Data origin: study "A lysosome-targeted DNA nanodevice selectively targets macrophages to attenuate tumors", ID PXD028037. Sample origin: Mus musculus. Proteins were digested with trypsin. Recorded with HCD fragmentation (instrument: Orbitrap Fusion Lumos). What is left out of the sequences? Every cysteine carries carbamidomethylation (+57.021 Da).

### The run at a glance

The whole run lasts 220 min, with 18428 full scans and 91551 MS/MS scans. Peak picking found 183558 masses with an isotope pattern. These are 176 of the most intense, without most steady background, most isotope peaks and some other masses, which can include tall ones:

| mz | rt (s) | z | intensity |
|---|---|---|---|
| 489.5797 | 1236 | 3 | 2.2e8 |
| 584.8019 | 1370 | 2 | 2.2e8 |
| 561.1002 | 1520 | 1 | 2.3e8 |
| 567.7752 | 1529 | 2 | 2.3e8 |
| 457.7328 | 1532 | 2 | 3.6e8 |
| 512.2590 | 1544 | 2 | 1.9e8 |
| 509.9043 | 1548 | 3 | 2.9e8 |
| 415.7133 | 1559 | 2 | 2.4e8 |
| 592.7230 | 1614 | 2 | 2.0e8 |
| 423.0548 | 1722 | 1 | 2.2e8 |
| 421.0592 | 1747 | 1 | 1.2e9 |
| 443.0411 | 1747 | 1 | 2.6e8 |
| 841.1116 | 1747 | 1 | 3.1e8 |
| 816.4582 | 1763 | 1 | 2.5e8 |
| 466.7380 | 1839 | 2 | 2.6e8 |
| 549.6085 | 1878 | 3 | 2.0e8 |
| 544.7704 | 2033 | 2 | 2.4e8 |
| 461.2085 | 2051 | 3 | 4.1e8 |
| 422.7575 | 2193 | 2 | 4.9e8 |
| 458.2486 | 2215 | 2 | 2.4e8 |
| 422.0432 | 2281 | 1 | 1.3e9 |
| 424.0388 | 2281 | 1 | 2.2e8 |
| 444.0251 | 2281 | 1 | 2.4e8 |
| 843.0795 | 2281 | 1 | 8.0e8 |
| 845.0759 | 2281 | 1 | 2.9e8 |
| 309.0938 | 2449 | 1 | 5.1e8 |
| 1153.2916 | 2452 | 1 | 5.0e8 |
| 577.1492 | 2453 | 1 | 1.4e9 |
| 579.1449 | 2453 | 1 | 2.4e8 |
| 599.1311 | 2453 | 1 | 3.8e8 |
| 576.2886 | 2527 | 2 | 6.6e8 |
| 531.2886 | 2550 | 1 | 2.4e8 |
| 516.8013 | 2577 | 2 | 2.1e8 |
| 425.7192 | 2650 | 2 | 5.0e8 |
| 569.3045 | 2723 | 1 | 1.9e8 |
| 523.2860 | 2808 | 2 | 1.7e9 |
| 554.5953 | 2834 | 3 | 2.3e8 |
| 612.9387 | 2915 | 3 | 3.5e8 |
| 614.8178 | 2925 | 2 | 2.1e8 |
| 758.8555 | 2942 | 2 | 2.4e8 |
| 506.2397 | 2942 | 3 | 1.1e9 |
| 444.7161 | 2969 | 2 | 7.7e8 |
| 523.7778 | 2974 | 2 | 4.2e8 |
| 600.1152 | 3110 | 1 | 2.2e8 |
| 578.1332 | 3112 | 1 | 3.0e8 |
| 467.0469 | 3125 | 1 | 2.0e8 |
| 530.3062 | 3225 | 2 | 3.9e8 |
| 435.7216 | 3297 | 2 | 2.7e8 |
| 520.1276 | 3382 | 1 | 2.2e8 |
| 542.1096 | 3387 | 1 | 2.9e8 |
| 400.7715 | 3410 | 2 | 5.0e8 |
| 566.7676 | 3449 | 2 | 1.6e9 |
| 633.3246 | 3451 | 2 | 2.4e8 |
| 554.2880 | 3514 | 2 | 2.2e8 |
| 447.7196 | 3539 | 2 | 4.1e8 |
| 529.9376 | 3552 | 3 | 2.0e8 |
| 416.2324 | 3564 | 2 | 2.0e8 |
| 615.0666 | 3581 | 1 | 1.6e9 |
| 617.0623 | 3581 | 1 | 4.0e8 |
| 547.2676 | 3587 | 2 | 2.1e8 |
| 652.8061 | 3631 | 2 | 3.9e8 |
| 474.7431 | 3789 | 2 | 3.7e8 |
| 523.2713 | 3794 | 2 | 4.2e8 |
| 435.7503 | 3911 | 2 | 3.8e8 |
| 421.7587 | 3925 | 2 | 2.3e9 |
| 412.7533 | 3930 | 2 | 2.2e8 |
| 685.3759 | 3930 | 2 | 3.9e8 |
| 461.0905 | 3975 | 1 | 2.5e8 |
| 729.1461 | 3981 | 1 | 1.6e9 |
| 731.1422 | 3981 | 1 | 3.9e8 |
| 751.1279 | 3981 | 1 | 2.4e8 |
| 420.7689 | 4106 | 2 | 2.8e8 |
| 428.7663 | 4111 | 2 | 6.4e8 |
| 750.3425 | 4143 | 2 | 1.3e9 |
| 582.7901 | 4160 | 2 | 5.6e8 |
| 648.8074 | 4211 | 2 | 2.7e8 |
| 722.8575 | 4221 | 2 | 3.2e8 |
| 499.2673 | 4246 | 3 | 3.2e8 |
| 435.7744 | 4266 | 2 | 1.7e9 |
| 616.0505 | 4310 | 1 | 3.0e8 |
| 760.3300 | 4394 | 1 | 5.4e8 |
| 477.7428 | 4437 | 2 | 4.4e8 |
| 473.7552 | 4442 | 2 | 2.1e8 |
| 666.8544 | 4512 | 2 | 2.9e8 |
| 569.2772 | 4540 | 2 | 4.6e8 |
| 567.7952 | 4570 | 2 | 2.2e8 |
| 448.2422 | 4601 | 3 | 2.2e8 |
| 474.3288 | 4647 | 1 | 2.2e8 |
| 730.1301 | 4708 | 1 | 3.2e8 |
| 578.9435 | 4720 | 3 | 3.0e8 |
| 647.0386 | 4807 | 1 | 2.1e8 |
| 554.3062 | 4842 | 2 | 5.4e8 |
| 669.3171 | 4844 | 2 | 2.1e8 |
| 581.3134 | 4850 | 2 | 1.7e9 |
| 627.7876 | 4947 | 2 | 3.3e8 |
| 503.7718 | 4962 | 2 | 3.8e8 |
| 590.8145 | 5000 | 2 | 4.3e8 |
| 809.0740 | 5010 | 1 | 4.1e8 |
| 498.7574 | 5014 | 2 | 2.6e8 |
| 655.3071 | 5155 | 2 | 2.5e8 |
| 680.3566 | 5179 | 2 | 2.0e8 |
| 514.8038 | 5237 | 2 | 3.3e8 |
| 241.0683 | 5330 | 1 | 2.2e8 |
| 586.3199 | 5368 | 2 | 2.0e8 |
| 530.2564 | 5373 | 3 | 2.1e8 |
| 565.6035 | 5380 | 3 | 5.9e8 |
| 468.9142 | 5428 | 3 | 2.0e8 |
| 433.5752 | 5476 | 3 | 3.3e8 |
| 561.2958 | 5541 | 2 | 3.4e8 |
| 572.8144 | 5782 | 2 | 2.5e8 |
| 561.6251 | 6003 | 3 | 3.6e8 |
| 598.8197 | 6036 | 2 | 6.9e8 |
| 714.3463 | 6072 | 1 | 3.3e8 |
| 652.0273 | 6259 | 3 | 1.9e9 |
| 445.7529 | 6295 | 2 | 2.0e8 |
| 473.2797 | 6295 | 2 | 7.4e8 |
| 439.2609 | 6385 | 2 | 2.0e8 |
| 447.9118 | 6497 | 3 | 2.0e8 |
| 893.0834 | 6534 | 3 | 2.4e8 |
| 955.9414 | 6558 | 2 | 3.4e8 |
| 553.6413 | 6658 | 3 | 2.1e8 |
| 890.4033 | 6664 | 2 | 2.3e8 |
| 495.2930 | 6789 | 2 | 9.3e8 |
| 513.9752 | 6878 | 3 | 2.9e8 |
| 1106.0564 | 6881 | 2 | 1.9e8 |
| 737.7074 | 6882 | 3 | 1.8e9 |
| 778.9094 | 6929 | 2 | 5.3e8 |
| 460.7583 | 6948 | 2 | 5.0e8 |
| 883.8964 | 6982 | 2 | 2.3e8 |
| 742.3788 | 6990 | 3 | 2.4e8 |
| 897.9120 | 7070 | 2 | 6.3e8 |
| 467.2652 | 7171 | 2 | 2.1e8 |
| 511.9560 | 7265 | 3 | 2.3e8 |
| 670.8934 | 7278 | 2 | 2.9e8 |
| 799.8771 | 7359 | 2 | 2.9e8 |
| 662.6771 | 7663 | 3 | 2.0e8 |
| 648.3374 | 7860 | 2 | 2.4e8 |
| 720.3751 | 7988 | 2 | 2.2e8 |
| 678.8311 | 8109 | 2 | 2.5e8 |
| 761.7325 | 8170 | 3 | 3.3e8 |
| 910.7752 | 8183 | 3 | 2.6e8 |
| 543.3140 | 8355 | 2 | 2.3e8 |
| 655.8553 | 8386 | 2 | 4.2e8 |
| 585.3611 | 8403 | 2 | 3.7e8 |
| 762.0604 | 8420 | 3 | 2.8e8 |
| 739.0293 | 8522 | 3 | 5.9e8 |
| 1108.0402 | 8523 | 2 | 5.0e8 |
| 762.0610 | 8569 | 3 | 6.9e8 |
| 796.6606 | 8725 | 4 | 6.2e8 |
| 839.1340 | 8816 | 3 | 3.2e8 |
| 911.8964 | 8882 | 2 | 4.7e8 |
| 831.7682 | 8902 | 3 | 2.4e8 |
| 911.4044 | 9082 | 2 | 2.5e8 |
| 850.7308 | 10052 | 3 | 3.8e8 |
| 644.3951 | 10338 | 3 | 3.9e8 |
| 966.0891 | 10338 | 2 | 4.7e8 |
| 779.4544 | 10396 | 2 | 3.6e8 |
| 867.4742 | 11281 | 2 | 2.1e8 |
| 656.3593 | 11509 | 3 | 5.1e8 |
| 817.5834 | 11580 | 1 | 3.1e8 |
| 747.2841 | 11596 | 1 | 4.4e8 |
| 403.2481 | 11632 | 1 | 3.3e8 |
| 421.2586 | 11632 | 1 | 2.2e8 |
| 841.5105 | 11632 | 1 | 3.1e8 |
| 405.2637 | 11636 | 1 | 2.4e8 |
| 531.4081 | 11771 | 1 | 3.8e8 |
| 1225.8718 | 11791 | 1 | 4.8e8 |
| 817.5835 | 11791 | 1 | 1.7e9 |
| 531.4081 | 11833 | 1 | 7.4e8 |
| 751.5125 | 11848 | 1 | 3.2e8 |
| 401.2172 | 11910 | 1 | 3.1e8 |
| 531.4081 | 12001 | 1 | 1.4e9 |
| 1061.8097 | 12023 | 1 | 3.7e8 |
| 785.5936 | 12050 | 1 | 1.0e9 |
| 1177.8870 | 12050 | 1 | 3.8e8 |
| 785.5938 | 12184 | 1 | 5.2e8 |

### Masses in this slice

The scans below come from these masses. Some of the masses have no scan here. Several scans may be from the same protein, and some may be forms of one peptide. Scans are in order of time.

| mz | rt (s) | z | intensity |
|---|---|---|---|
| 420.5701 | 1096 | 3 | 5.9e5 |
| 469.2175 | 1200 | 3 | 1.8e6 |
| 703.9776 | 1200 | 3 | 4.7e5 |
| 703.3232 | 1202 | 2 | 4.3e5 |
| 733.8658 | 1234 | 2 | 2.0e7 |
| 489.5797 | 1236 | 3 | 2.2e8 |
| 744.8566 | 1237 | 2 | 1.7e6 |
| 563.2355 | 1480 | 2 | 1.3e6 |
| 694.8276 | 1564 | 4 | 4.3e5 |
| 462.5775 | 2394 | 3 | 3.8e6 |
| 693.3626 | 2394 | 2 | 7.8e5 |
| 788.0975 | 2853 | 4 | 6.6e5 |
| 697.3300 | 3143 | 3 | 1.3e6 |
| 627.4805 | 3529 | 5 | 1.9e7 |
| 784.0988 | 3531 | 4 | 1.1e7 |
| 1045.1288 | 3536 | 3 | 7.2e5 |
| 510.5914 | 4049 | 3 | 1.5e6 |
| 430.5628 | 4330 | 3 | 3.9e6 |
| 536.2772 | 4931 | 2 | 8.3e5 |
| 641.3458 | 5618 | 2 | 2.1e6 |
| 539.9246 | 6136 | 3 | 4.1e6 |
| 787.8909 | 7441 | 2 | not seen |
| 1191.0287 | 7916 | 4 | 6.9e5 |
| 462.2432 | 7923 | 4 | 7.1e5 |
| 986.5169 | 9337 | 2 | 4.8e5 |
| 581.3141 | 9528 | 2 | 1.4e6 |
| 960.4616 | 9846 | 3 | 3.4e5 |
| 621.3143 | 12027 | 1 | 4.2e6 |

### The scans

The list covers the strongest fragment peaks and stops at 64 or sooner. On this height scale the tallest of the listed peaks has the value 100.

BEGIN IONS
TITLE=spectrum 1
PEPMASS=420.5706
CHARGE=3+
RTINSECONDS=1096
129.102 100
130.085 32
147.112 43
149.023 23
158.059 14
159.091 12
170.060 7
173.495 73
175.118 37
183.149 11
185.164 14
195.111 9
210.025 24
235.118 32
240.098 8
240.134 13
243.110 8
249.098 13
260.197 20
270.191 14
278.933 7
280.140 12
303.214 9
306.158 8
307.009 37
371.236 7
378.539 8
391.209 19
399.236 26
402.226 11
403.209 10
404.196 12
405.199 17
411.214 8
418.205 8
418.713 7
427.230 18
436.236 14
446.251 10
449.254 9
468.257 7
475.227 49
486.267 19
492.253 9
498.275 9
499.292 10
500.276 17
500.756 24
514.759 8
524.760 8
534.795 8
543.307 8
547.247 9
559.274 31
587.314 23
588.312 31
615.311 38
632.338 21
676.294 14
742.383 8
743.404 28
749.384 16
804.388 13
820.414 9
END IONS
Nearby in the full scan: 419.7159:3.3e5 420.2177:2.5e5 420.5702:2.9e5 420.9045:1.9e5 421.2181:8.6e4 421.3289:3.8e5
Potential peptides: {"RLESEKQELK": "near certain"}
Protein: Mitotic spindle assembly checkpoint protein MAD1 (Mad1l1, Q9WTX8)
Fragment annotation: 129.102 -> y1-H2O, 130.085 -> y1-NH3, 147.112 -> y1, 260.197 -> y2, 270.191 -> b2, 371.236 -> a3, 399.236 -> b3, 427.230 -> b7-H2O^2, 436.236 -> b7^2, 468.257 -> b4-H2O, 486.267 -> b4, 499.292 -> y4-H2O, 500.276 -> y4-NH3, 500.756 -> b8^2, 587.314 -> a5, 615.311 -> b5, 743.404 -> b6

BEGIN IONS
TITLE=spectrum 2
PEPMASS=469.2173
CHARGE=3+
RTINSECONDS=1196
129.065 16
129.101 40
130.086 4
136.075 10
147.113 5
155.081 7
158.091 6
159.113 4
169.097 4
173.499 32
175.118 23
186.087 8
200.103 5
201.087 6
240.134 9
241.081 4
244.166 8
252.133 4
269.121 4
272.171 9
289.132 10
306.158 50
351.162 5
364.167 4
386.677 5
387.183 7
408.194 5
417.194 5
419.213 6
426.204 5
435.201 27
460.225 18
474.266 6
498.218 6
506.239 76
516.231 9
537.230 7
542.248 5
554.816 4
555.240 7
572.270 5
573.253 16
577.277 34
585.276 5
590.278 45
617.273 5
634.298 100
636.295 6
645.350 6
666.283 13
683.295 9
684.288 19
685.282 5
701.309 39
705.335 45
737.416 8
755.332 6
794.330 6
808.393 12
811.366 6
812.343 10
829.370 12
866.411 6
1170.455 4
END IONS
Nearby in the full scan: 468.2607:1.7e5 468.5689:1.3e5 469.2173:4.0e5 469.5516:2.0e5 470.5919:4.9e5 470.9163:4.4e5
Potential peptides: {"KEEEGQAGAAEMR": "near certain"}
Protein: CDK5 regulatory subunit-associated protein 3 (Cdk5rap3, Q99LM2)
Fragment annotation: 129.065 -> int AG, 158.091 -> y1-NH3, 175.118 -> y1, 186.087 -> int GQ, 200.103 -> int QA, 201.087 -> int AE, 240.134 -> b2-H2O, 289.132 -> y2-NH3, 306.158 -> y2, 351.162 -> b6^2, 386.677 -> b7^2, 387.183 -> b3, 408.194 -> y8-H2O^2, 417.194 -> y3-H2O, 435.201 -> y3, 498.218 -> b4-H2O, 506.239 -> y4, 516.231 -> b4, 555.240 -> b5-H2O, 573.253 -> b5, 577.277 -> y5, 617.273 -> y6-NH3, 634.298 -> y6, 683.295 -> b6-H2O, 684.288 -> b6-NH3, 701.309 -> b6, 705.335 -> y7, 811.366 -> b8-H2O, 812.343 -> b8-NH3, 829.370 -> b8

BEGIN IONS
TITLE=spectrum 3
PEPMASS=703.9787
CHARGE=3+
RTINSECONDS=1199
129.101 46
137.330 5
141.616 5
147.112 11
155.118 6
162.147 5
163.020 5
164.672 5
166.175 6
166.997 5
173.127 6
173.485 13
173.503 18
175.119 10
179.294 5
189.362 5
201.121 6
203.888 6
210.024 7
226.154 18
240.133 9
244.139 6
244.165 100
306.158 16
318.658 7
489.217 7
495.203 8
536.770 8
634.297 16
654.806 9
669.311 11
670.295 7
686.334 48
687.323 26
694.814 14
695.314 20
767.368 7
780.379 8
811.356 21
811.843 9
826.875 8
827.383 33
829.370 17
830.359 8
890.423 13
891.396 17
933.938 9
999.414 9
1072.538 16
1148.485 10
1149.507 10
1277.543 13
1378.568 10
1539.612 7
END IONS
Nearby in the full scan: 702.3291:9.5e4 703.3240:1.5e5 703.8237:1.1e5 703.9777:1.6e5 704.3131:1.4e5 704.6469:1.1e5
Potential peptides: {"LSQCSCSTNPSSGQEKDPK": "very likely"}
Protein: Nuclear receptor coactivator 3 (Ncoa3, O09000)
Fragment annotation: 129.101 -> y1-H2O, 147.112 -> y1, 173.127 -> a2, 201.121 -> b2, 226.154 -> y2-H2O, 244.165 -> y2, 489.217 -> b4, 536.770 -> y10^2, 811.356 -> y15^2, 1072.538 -> y10

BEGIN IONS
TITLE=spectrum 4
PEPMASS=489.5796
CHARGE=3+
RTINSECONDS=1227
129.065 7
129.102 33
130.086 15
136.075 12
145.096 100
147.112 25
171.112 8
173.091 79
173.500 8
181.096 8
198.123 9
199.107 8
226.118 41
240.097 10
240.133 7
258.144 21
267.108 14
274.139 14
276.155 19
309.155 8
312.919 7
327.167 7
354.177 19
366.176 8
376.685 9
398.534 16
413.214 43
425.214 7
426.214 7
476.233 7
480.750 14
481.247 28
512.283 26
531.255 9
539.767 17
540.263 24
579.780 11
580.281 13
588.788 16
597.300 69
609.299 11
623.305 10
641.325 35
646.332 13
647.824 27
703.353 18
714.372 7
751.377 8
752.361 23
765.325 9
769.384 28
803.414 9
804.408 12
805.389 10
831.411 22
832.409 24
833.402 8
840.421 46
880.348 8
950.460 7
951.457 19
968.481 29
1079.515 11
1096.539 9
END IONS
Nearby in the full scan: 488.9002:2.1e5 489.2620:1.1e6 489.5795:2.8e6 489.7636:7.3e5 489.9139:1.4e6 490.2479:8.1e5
Potential peptides: {"TATPQQAQEVHEK": "near certain"}
Protein: Triosephosphate isomerase (Tpi1, P17751)
Fragment annotation: 129.102 -> y1-H2O, 130.086 -> y1-NH3, 145.096 -> a2, 147.112 -> y1, 171.112 -> int TP-CO, 173.091 -> b2, 181.096 -> int TP-H2O, 198.123 -> int PQ-CO, 199.107 -> int TP, 226.118 -> int PQ, 258.144 -> y2-H2O, 267.108 -> int HE, 274.139 -> b3, 276.155 -> y2, 309.155 -> int TPQ-H2O, 327.167 -> int TPQ, 354.177 -> int PQQ, 366.176 -> int EVH, 376.685 -> y6-NH3^2, 398.534 -> y10^3, 413.214 -> y3, 425.214 -> int PQQA, 476.233 -> y8-NH3^2, 512.283 -> y4, 539.767 -> y9-H2O^2, 540.263 -> y9-NH3^2, 588.788 -> y10-NH3^2, 597.300 -> y10^2, 609.299 -> b6-H2O, 641.325 -> y5, 647.824 -> y11^2, 751.377 -> y6-H2O, 752.361 -> y6-NH3, 769.384 -> y6, 840.421 -> y7, 950.460 -> y8-H2O, 951.457 -> y8-NH3, 968.481 -> y8, 1079.515 -> y9-NH3, 1096.539 -> y9

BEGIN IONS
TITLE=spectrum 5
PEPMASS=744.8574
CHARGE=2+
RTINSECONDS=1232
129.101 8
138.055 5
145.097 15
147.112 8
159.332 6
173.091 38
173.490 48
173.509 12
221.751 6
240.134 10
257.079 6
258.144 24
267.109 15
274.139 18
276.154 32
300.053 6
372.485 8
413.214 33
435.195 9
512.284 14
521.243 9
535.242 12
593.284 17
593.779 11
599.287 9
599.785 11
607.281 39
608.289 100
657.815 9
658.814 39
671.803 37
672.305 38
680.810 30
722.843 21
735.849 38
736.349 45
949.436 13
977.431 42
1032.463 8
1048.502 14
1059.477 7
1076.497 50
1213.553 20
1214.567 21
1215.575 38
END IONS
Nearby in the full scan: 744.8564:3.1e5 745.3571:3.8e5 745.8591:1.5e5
Against scan 4, this peptide measures about 21.98 Da heavier. Recurring here: that scan's b2, b3, y1, y2, y3 and y4. Shifted by that mass, divided by the ion's charge: that scan's y10^2 to 608.289, y11^2 to 658.814.
Potential peptides: {"TATPQQAQEVHEK and a sodium ion in place of a proton (+21.982 Da), position not fixed by the fragments": "very likely"}
Protein: Triosephosphate isomerase (Tpi1, P17751)
Fragment annotation: 129.101 -> y1-H2O, 145.097 -> a2, 147.112 -> y1, 173.091 -> b2, 258.144 -> y2-H2O, 267.109 -> int HE, 274.139 -> b3, 276.154 -> y2, 413.214 -> y3, 512.284 -> y4, 599.287 -> y10-H2O^2, 599.785 -> y10-H2O^2 iso1, 607.281 -> b11^2, 608.289 -> y10^2, 658.814 -> y11^2, 671.803 -> b12^2, 672.305 -> b12^2 iso1, 735.849 -> parent-H2O^2, 736.349 -> parent-NH3^2, 949.436 -> a9, 977.431 -> b9, 1048.502 -> a10, 1059.477 -> b10-NH3, 1076.497 -> b10, 1213.553 -> b11, 1214.567 -> b11 iso1, 1215.575 -> y10

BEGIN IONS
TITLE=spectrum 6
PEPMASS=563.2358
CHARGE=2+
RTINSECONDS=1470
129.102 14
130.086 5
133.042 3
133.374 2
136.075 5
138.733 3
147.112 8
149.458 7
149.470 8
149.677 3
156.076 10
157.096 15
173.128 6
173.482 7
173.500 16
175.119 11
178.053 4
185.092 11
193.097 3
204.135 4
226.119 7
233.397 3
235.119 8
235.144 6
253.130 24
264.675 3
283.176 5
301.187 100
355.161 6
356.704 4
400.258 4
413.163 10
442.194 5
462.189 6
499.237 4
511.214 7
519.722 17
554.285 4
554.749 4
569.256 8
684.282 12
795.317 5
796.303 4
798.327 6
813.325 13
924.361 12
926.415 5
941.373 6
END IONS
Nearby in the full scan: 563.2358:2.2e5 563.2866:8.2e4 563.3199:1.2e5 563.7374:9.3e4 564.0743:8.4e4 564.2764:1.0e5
Potential peptides: {"SPQEDGVCPH": "near certain"}
Protein: Sorting nexin-8 (Snx8, Q8CFD4)
Fragment annotation: 133.042 -> imm(C(cam)), 156.076 -> y1, 157.096 -> a2, 185.092 -> b2, 235.119 -> y2-H2O, 253.130 -> y2, 355.161 -> int PQE, 413.163 -> y3, 442.194 -> b4, 462.189 -> y8-H2O^2, 511.214 -> y9-NH3^2, 519.722 -> y9^2, 569.256 -> y5, 684.282 -> y6, 795.317 -> y7-H2O, 813.325 -> y7, 924.361 -> y8-NH3, 941.373 -> y8

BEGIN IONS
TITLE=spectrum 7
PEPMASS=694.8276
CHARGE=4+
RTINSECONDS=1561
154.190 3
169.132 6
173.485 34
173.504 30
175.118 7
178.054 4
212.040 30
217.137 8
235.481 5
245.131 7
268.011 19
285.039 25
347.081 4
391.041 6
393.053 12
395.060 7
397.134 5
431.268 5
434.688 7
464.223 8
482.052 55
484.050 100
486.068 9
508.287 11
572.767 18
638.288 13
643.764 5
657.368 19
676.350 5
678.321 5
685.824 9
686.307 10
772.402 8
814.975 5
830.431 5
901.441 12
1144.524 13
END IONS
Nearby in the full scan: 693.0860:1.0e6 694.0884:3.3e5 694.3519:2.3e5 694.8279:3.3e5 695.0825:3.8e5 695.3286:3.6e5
Potential peptides: no reliable match

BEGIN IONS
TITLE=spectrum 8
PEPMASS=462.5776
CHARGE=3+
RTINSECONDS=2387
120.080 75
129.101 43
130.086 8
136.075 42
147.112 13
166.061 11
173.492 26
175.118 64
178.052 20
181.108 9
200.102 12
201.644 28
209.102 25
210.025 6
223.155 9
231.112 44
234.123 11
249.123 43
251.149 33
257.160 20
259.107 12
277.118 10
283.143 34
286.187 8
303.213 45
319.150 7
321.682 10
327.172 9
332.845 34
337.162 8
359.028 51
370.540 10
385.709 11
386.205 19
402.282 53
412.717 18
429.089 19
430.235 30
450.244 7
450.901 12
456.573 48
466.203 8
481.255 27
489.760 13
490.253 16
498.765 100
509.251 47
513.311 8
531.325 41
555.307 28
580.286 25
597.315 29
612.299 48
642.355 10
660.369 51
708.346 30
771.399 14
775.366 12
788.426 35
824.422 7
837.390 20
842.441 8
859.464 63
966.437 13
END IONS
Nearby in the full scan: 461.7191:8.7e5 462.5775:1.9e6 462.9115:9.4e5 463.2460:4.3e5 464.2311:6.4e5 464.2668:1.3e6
Potential peptides: {"EFLHAQEEVKR": "near certain"}
Protein: 26S proteasome regulatory subunit 6B (Psmc4, P54775)
Fragment annotation: 120.080 -> imm(F), 175.118 -> y1, 181.108 -> int HA-CO, 200.102 -> int AQ, 201.644 -> y3^2, 209.102 -> int HA, 223.155 -> int LH-CO, 249.123 -> a2, 251.149 -> int LH, 257.160 -> y4-H2O^2, 259.107 -> b2-H2O, 277.118 -> b2, 286.187 -> y2-NH3, 303.213 -> y2, 321.682 -> y5-H2O^2, 332.845 -> y8^3, 337.162 -> int HAQ, 370.540 -> y9^3, 385.709 -> y6-H2O^2, 386.205 -> y6-NH3^2, 402.282 -> y3, 430.235 -> y7^2, 450.244 -> int LHAQ, 456.573 -> parent-H2O^3, 466.203 -> int HAQE, 489.760 -> y8-H2O^2, 490.253 -> y8-NH3^2, 498.765 -> y8^2, 509.251 -> b4-H2O, 513.311 -> y4-H2O, 531.325 -> y4, 555.307 -> y9^2, 580.286 -> b5-H2O, 642.355 -> y5-H2O, 660.369 -> y5, 708.346 -> b6-H2O, 771.399 -> y6-NH3, 788.426 -> y6, 837.390 -> b7-H2O, 842.441 -> y7-NH3, 859.464 -> y7, 966.437 -> b8-H2O

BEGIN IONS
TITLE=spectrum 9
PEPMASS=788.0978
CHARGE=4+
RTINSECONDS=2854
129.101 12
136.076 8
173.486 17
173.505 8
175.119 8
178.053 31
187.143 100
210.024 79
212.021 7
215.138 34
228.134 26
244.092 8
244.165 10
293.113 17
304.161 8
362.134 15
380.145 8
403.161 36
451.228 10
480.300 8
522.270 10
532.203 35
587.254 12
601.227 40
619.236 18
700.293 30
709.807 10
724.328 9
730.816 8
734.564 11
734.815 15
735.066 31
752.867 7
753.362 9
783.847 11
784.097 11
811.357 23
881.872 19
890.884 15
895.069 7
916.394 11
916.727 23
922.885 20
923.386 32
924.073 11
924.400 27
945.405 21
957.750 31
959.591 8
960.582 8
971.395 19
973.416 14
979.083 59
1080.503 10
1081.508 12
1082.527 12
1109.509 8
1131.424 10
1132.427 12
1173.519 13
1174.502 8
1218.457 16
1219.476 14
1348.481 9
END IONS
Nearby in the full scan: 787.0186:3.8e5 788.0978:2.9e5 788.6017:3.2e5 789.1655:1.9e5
Potential peptides: {"TLTSGGHAEHEGKPYCNHPCYSAM(ox)FGPK": "very likely"}
Protein: Cysteine-rich protein 1 (Crip1, P63254)
Fragment annotation: 129.101 -> y1-H2O, 136.076 -> imm(Y), 187.143 -> a2, 215.138 -> b2, 244.165 -> y2, 587.254 -> y10^2, 734.564 -> y26^4, 734.815 -> y26^4 iso1, 735.066 -> y26^4 iso2, 753.362 -> y7, 783.847 -> parent-NH3^4, 784.097 -> parent-NH3^4 iso1, 890.884 -> y15-CH4SO^2, 916.394 -> y24^3, 916.727 -> y24^3 iso1, 922.885 -> y15^2, 923.386 -> y15^2 iso1, 945.405 -> y25^3, 979.083 -> y26^3, 1109.509 -> y10-CH4SO, 1173.519 -> y10
Likely co-fragmented peptide: LNESCCSSDAFER [z=2] - 175.119 -> y1, 228.134 -> b2, 304.161 -> y2, 451.228 -> y3, 522.270 -> y4, 724.328 -> y6, 811.357 -> y7, 971.395 -> y8, 1131.424 -> y9, 1218.457 -> y10

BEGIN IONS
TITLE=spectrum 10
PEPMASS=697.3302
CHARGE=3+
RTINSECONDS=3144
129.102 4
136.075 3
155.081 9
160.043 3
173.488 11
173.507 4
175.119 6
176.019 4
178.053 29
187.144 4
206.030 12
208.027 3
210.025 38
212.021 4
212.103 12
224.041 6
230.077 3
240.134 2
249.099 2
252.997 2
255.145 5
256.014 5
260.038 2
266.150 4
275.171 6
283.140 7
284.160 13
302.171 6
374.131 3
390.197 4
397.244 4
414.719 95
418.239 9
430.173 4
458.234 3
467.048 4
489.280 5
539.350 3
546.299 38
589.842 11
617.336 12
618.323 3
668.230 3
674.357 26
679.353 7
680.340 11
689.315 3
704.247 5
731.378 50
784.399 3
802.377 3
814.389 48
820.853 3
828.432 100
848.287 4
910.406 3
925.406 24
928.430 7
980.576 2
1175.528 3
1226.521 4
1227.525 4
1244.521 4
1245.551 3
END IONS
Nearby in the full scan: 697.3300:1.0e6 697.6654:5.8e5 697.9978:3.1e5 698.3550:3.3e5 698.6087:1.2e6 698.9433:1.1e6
Potential peptides: {"LSTLGSGGESGGDGSPGGAGATAAR": "very likely"}
Protein: Membrane-associated progesterone receptor component 2 (Pgrmc2, Q80UU9)
Fragment annotation: 155.081 -> int PG, 175.119 -> y1, 212.103 -> int PGG, 230.077 -> int GGD, 283.140 -> int PGGA, 284.160 -> b3-H2O, 302.171 -> b3, 397.244 -> b4-H2O, 414.719 -> y10^2, 418.239 -> y4, 458.234 -> y11^2, 489.280 -> y5, 546.299 -> y6, 617.336 -> y7, 674.357 -> y8, 731.378 -> y9, 828.432 -> y10, 928.430 -> b11-H2O

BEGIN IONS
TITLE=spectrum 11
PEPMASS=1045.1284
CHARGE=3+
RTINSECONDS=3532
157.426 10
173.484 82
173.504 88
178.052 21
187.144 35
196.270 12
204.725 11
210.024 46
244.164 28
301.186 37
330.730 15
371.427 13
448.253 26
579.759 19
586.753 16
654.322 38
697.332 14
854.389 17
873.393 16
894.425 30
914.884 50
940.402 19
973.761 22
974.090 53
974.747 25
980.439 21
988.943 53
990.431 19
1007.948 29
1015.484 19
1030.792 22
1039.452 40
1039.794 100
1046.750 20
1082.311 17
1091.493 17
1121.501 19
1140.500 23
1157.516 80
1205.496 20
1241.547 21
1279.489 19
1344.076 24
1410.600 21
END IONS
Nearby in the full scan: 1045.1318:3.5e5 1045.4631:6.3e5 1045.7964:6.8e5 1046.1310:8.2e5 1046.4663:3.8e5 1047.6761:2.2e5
Relative to scan 9, this peptide measures about 16.00 Da lighter. Shared peaks include scan 9's y2. Shifted by that mass, divided by the ion's charge: that scan's y10 to 1157.516, y15^2 to 914.884.
Potential peptides: {"TLTSGGHAEHEGKPYCNHPCYSAMFGPK": "very likely"}
Protein: Cysteine-rich protein 1 (Crip1, P63254)
Fragment annotation: 187.144 -> a2, 244.164 -> y2, 301.186 -> y3, 448.253 -> y4, 654.322 -> b7, 854.389 -> b9, 914.884 -> y15^2, 980.439 -> b18-NH3^2, 988.943 -> b18^2, 1039.452 -> parent-NH3^3, 1039.794 -> parent-NH3^3 iso1, 1140.500 -> y19^2, 1157.516 -> y10

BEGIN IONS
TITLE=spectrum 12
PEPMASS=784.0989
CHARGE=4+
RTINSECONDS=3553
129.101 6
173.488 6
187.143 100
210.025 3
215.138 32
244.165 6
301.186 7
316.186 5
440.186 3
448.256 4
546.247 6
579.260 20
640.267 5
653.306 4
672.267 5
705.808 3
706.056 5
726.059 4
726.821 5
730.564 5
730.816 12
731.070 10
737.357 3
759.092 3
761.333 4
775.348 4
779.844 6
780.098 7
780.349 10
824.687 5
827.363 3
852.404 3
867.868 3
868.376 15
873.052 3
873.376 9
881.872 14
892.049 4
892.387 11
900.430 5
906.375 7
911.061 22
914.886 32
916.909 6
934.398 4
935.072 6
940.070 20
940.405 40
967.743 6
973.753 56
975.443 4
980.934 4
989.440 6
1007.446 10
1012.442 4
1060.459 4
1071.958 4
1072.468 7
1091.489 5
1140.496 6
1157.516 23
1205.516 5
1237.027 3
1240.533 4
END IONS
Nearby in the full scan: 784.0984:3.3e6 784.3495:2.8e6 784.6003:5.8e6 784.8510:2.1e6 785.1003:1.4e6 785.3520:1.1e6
Same neutral mass as scan 11, in a different charge state and at about the same time. The peaks in common include scan 11's y2, y3, y4, y10, y15^2 and y19^2.
Potential peptides: {"TLTSGGHAEHEGKPYCNHPCYSAMFGPK": "near certain"}
Protein: Cysteine-rich protein 1 (Crip1, P63254)
Fragment annotation: 129.101 -> y1-H2O, 187.143 -> a2, 215.138 -> b2, 244.165 -> y2, 301.186 -> y3, 316.186 -> b3, 448.256 -> y4, 579.260 -> y10^2, 653.306 -> b13^2, 730.564 -> y26^4, 730.816 -> y26^4 iso1, 731.070 -> y26^4 iso2, 737.357 -> y7, 779.844 -> parent-NH3^4, 780.098 -> parent-NH3^4 iso1, 780.349 -> parent-NH3^4 iso2, 827.363 -> y21^3, 873.052 -> y22^3, 892.049 -> y23^3, 892.387 -> y23^3 iso1, 900.430 -> y8, 906.375 -> y15-NH3^2, 911.061 -> y24^3, 914.886 -> y15^2, 940.070 -> y25^3, 940.405 -> y25^3 iso1, 973.753 -> y26^3, 1007.446 -> y17^2, 1060.459 -> y9, 1071.958 -> y18^2, 1072.468 -> y18^2 iso1, 1140.496 -> y19^2, 1157.516 -> y10, 1240.533 -> y21^2

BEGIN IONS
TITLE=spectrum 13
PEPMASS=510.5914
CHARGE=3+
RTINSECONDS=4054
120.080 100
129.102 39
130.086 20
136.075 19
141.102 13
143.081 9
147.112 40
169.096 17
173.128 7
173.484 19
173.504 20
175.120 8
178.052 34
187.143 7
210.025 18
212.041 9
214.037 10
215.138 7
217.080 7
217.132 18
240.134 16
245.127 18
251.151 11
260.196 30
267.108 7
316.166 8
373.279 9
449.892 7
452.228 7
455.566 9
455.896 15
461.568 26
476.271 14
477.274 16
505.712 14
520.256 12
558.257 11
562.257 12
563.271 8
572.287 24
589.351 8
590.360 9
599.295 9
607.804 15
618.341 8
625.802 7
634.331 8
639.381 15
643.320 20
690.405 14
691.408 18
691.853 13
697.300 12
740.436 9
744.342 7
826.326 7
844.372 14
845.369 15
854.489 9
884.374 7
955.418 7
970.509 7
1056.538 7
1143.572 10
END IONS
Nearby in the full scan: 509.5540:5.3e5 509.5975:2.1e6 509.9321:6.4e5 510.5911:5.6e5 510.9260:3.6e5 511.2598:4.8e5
Potential peptides: {"FPAASSDNTEHLIK": "near certain"}
Protein: Phosphatidylinositol 3-kinase regulatory subunit alpha (Pik3r1, P26450)
Fragment annotation: 120.080 -> imm(F), 129.102 -> y1-H2O, 130.086 -> y1-NH3, 141.102 -> int PA-CO, 143.081 -> int AA, 147.112 -> y1, 169.096 -> int PA, 187.143 -> y3^2, 217.132 -> a2, 240.134 -> int PAA, 245.127 -> b2, 251.151 -> int HL, 260.196 -> y2, 267.108 -> int EH, 316.166 -> b3, 373.279 -> y3, 461.568 -> y13^3, 520.256 -> y9-NH3^2, 563.271 -> y10-H2O^2, 572.287 -> y10^2, 599.295 -> y11-NH3^2, 607.804 -> y11^2, 639.381 -> y5, 643.320 -> y12^2, 691.853 -> y13^2, 740.436 -> y6, 854.489 -> y7, 1056.538 -> y9, 1143.572 -> y10

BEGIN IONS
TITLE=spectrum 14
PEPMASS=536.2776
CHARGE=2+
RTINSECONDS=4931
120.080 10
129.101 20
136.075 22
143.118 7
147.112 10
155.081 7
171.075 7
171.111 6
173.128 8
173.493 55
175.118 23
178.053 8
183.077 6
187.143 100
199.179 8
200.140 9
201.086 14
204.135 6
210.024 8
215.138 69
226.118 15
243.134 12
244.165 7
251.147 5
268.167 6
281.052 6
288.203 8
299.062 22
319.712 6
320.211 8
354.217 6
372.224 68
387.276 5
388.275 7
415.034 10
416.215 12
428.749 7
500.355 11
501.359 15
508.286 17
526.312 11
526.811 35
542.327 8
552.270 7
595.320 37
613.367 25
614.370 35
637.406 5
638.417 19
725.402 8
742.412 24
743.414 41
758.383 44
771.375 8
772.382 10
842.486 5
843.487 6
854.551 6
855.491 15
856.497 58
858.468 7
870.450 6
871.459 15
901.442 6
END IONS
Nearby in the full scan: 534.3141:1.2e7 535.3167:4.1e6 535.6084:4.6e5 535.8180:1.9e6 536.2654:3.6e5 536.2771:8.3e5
Potential peptides: {"EAIYSGYIR": "near certain"}
Protein: Structural maintenance of chromosomes flexible hinge domain-containing protein 1 (Smchd1, Q6P5D8)
Fragment annotation: 136.075 -> imm(Y), 175.118 -> y1, 183.077 -> b2-H2O, 201.086 -> b2, 288.203 -> y2, 508.286 -> y4, 595.320 -> y5, 758.383 -> y6, 871.459 -> y7

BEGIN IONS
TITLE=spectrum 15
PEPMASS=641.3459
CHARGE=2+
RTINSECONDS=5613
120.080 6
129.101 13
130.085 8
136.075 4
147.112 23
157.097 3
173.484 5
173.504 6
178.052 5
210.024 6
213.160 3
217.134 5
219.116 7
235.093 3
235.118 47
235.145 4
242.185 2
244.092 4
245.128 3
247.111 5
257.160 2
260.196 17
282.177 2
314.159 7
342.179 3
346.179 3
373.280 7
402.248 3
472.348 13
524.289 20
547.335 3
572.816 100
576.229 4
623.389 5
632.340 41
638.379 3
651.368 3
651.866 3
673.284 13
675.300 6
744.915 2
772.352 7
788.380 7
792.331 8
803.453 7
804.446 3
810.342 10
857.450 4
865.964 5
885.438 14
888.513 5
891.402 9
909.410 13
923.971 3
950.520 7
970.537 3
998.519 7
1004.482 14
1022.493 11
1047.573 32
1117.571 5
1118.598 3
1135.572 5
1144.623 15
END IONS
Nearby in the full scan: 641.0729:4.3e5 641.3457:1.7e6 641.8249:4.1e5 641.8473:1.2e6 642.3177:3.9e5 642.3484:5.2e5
Potential peptides: {"HPPFSEDVLLK": "near certain"}
Protein: Sorting nexin-8 (Snx8, Q8CFD4)
Fragment annotation: 120.080 -> imm(F), 129.101 -> y1-H2O, 130.085 -> y1-NH3, 147.112 -> y1, 213.160 -> int VL, 217.134 -> int PF-CO, 235.118 -> b2, 242.185 -> y2-H2O, 245.128 -> int PF, 260.196 -> y2, 314.159 -> b3-H2O, 342.179 -> int PPF, 373.280 -> y3, 472.348 -> y4, 524.289 -> y9^2, 572.816 -> y10^2, 576.229 -> int PFSED, 632.340 -> parent-H2O^2, 673.284 -> int PPFSED, 675.300 -> int PFSEDV, 792.331 -> b7-H2O, 803.453 -> y7, 810.342 -> b7, 891.402 -> b8-H2O, 909.410 -> b8, 950.520 -> y8, 1004.482 -> b9-H2O, 1022.493 -> b9, 1047.573 -> y9, 1117.571 -> b10-H2O, 1135.572 -> b10, 1144.623 -> y10

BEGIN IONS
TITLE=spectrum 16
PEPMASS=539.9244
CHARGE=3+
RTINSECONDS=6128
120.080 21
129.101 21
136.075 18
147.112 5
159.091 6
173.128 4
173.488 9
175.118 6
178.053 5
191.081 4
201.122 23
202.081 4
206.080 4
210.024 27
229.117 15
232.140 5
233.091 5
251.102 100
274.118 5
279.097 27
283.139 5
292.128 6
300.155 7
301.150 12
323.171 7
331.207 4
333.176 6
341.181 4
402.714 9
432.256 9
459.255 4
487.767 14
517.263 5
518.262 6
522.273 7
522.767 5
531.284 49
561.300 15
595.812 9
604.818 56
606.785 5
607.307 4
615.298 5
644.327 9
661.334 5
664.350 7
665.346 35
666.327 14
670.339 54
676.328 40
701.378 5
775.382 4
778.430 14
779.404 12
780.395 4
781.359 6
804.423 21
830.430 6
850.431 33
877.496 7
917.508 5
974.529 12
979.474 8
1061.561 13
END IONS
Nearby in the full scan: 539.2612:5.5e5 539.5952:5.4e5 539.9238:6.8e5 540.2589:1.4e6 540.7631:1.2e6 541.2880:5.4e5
Potential peptides: {"DYMFSGLKDETVGR": "near certain"}
Protein: Protein XRP2 (Rp2, Q9EPK2)
Fragment annotation: 120.080 -> imm(F), 136.075 -> imm(Y), 173.128 -> int TV-CO, 175.118 -> y1, 201.122 -> int TV, 232.140 -> y2, 251.102 -> a2, 274.118 -> int FSG-H2O, 279.097 -> b2, 292.128 -> int FSG, 331.207 -> y3, 402.714 -> y7^2, 432.256 -> y4, 459.255 -> y8^2, 487.767 -> y9^2, 522.273 -> y10-H2O^2, 522.767 -> y10-NH3^2, 531.284 -> y10^2, 561.300 -> y5, 595.812 -> y11-H2O^2, 604.818 -> y11^2, 661.334 -> y12-H2O^2, 670.339 -> y12^2, 676.328 -> y6, 804.423 -> y7, 917.508 -> y8, 974.529 -> y9, 1061.561 -> y10

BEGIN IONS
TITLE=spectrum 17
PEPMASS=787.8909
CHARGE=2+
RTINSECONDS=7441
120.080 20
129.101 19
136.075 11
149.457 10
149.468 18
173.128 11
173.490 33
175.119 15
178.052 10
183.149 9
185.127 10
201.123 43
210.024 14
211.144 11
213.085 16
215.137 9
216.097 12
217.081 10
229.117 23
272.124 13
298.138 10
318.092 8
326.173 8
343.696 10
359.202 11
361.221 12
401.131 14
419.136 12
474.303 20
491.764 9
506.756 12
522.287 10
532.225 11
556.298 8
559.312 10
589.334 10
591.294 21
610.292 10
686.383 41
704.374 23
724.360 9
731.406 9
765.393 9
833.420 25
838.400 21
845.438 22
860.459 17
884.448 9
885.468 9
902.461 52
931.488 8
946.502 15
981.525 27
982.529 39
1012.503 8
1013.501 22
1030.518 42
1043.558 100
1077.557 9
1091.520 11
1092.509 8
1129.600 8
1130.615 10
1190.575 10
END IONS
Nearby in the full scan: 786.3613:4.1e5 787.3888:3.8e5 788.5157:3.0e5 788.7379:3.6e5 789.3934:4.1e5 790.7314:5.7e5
Potential peptides: {"ISDDTPLEIMTSPR": "near certain"}
Protein: BCAS3 microtubule associated cell migration factor (Bcas3, Q8CCN5)
Fragment annotation: 173.128 -> a2, 175.119 -> y1, 201.123 -> b2, 298.138 -> b3-H2O, 318.092 -> int SDD, 359.202 -> y3, 522.287 -> y9^2, 532.225 -> b5, 591.294 -> y5, 704.374 -> y6, 724.360 -> b7-H2O, 833.420 -> y7, 946.502 -> y8, 1043.558 -> y9

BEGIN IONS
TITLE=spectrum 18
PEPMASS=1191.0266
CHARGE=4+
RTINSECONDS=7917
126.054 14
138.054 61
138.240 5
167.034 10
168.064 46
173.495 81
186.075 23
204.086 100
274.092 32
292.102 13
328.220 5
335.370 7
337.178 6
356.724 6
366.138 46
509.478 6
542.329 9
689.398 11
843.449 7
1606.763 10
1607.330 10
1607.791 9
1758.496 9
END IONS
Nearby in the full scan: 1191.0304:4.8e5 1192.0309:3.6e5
Potential peptides: none found

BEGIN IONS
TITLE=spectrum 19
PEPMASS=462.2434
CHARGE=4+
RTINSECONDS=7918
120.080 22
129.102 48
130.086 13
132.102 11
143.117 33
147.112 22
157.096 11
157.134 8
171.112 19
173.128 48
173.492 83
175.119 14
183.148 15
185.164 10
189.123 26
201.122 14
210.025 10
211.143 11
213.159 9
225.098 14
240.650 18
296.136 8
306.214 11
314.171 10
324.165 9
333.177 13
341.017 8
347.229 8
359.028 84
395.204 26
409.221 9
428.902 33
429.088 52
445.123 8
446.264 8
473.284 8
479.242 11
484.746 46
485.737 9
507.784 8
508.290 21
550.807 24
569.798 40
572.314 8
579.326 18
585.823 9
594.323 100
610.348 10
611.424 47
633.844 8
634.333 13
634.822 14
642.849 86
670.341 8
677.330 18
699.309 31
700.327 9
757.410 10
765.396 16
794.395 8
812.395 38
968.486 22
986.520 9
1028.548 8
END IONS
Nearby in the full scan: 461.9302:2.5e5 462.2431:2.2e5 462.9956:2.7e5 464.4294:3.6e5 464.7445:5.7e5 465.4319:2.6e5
Potential peptides: unidentified

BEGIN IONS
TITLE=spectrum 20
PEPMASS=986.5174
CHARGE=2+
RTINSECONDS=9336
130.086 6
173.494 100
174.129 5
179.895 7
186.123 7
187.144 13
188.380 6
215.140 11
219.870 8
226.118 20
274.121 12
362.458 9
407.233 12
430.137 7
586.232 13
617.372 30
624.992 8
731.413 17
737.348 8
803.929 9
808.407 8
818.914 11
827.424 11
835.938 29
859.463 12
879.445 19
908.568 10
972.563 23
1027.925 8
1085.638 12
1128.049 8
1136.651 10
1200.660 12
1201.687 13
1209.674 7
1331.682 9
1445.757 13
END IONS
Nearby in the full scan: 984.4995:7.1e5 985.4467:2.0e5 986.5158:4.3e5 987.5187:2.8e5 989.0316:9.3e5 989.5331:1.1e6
Potential peptides: {"TISPQNMDILQNPLM(ox)IK": "near certain"}
Protein: Alpha-N-acetylgalactosaminidase (Naga, Q9QWR8)
Fragment annotation: 130.086 -> y1-NH3, 187.144 -> a2, 215.140 -> b2, 226.118 -> int PQ, 407.233 -> y3, 586.232 -> int PQNMD, 617.372 -> y5, 731.413 -> y6, 827.424 -> y14-NH3^2, 835.938 -> y14^2, 859.463 -> y7, 879.445 -> y15^2, 972.563 -> y8, 1085.638 -> y9, 1200.660 -> y10, 1331.682 -> y11, 1445.757 -> y12

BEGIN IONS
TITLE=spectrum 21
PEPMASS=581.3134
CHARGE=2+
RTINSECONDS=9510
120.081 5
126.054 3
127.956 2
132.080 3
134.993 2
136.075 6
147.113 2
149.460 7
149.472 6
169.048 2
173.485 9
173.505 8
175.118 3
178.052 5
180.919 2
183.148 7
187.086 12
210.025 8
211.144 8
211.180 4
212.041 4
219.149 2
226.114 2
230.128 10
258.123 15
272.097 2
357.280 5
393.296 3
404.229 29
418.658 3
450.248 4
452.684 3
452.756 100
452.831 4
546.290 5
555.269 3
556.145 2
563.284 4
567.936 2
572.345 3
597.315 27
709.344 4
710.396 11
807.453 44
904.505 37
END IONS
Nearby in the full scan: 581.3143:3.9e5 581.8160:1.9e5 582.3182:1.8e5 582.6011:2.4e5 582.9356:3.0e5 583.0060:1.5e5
Potential peptides: not identified

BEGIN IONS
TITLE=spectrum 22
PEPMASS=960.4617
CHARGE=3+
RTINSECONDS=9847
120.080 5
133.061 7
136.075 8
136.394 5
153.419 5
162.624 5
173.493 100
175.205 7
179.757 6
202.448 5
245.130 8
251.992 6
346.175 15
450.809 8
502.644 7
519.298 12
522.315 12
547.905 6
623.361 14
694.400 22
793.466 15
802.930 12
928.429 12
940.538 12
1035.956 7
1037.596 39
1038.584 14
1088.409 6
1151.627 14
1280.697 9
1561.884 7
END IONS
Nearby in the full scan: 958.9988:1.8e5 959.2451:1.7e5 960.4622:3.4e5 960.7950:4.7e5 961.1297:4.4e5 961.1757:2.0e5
Potential peptides: {"YSIFEDSSNCDPTVLNPFVATPLHR": "very likely"}
Protein: E3 ubiquitin-protein ligase TRIM34A (Trim34a, Q99PP6) (or a close relative)
Fragment annotation: 120.080 -> imm(F), 136.075 -> imm(Y), 245.130 -> int PF, 346.175 -> b3-H2O, 519.298 -> y9^2, 522.315 -> y4, 623.361 -> y5, 694.400 -> y6, 793.466 -> y7, 940.538 -> y8, 1037.596 -> y9, 1151.627 -> y10, 1561.884 -> y14

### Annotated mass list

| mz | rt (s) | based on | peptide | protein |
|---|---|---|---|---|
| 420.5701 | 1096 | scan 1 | RLESEKQELK | Mad1l1 |
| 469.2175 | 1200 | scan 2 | KEEEGQAGAAEMR | Cdk5rap3 |
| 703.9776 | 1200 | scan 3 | LSQCSCSTNPSSGQEKDPK | Ncoa3 |
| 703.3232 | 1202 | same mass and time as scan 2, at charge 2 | KEEEGQAGAAEMR | Cdk5rap3 |
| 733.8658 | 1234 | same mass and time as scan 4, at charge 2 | TATPQQAQEVHEK | Tpi1 |
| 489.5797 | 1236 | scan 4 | TATPQQAQEVHEK | Tpi1 |
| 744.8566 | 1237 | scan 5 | TATPQQAQEVHEK with a sodium ion in place of a proton (+21.982 Da) (unlocalised) | Tpi1 |
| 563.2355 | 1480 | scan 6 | SPQEDGVCPH | Snx8 |
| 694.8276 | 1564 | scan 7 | unknown | - |
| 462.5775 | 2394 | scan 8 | EFLHAQEEVKR | Psmc4 |
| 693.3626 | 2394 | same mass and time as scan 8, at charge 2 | EFLHAQEEVKR | Psmc4 |
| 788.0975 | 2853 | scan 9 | TLTSGGHAEHEGKPYCNHPCYSAM(ox)FGPK | Crip1 |
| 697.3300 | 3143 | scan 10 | LSTLGSGGESGGDGSPGGAGATAAR | Pgrmc2 |
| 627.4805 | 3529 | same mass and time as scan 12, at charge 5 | TLTSGGHAEHEGKPYCNHPCYSAMFGPK | Crip1 |
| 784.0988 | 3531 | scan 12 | TLTSGGHAEHEGKPYCNHPCYSAMFGPK | Crip1 |
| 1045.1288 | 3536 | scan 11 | TLTSGGHAEHEGKPYCNHPCYSAMFGPK | Crip1 |
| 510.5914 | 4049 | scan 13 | FPAASSDNTEHLIK | Pik3r1 |
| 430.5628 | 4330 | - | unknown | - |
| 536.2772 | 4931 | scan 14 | EAIYSGYIR | Smchd1 |
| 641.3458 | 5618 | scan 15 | HPPFSEDVLLK | Snx8 |
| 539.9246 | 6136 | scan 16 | DYMFSGLKDETVGR | Rp2 |
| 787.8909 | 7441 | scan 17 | ISDDTPLEIMTSPR | Bcas3 |
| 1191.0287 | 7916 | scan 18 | unknown | - |
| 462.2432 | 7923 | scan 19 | unknown | - |
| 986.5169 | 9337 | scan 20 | TISPQNMDILQNPLM(ox)IK | Naga |
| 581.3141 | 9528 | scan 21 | unknown | - |
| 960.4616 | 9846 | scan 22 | YSIFEDSSNCDPTVLNPFVATPLHR | Trim34a (or a close relative) |
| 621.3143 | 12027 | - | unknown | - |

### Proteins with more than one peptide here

- Scans 6 and 15: 2 peptides of Sorting nexin-8 (Snx8, Q8CFD4). These scans cover residues 157-167 and 450-459 of its 459 residues.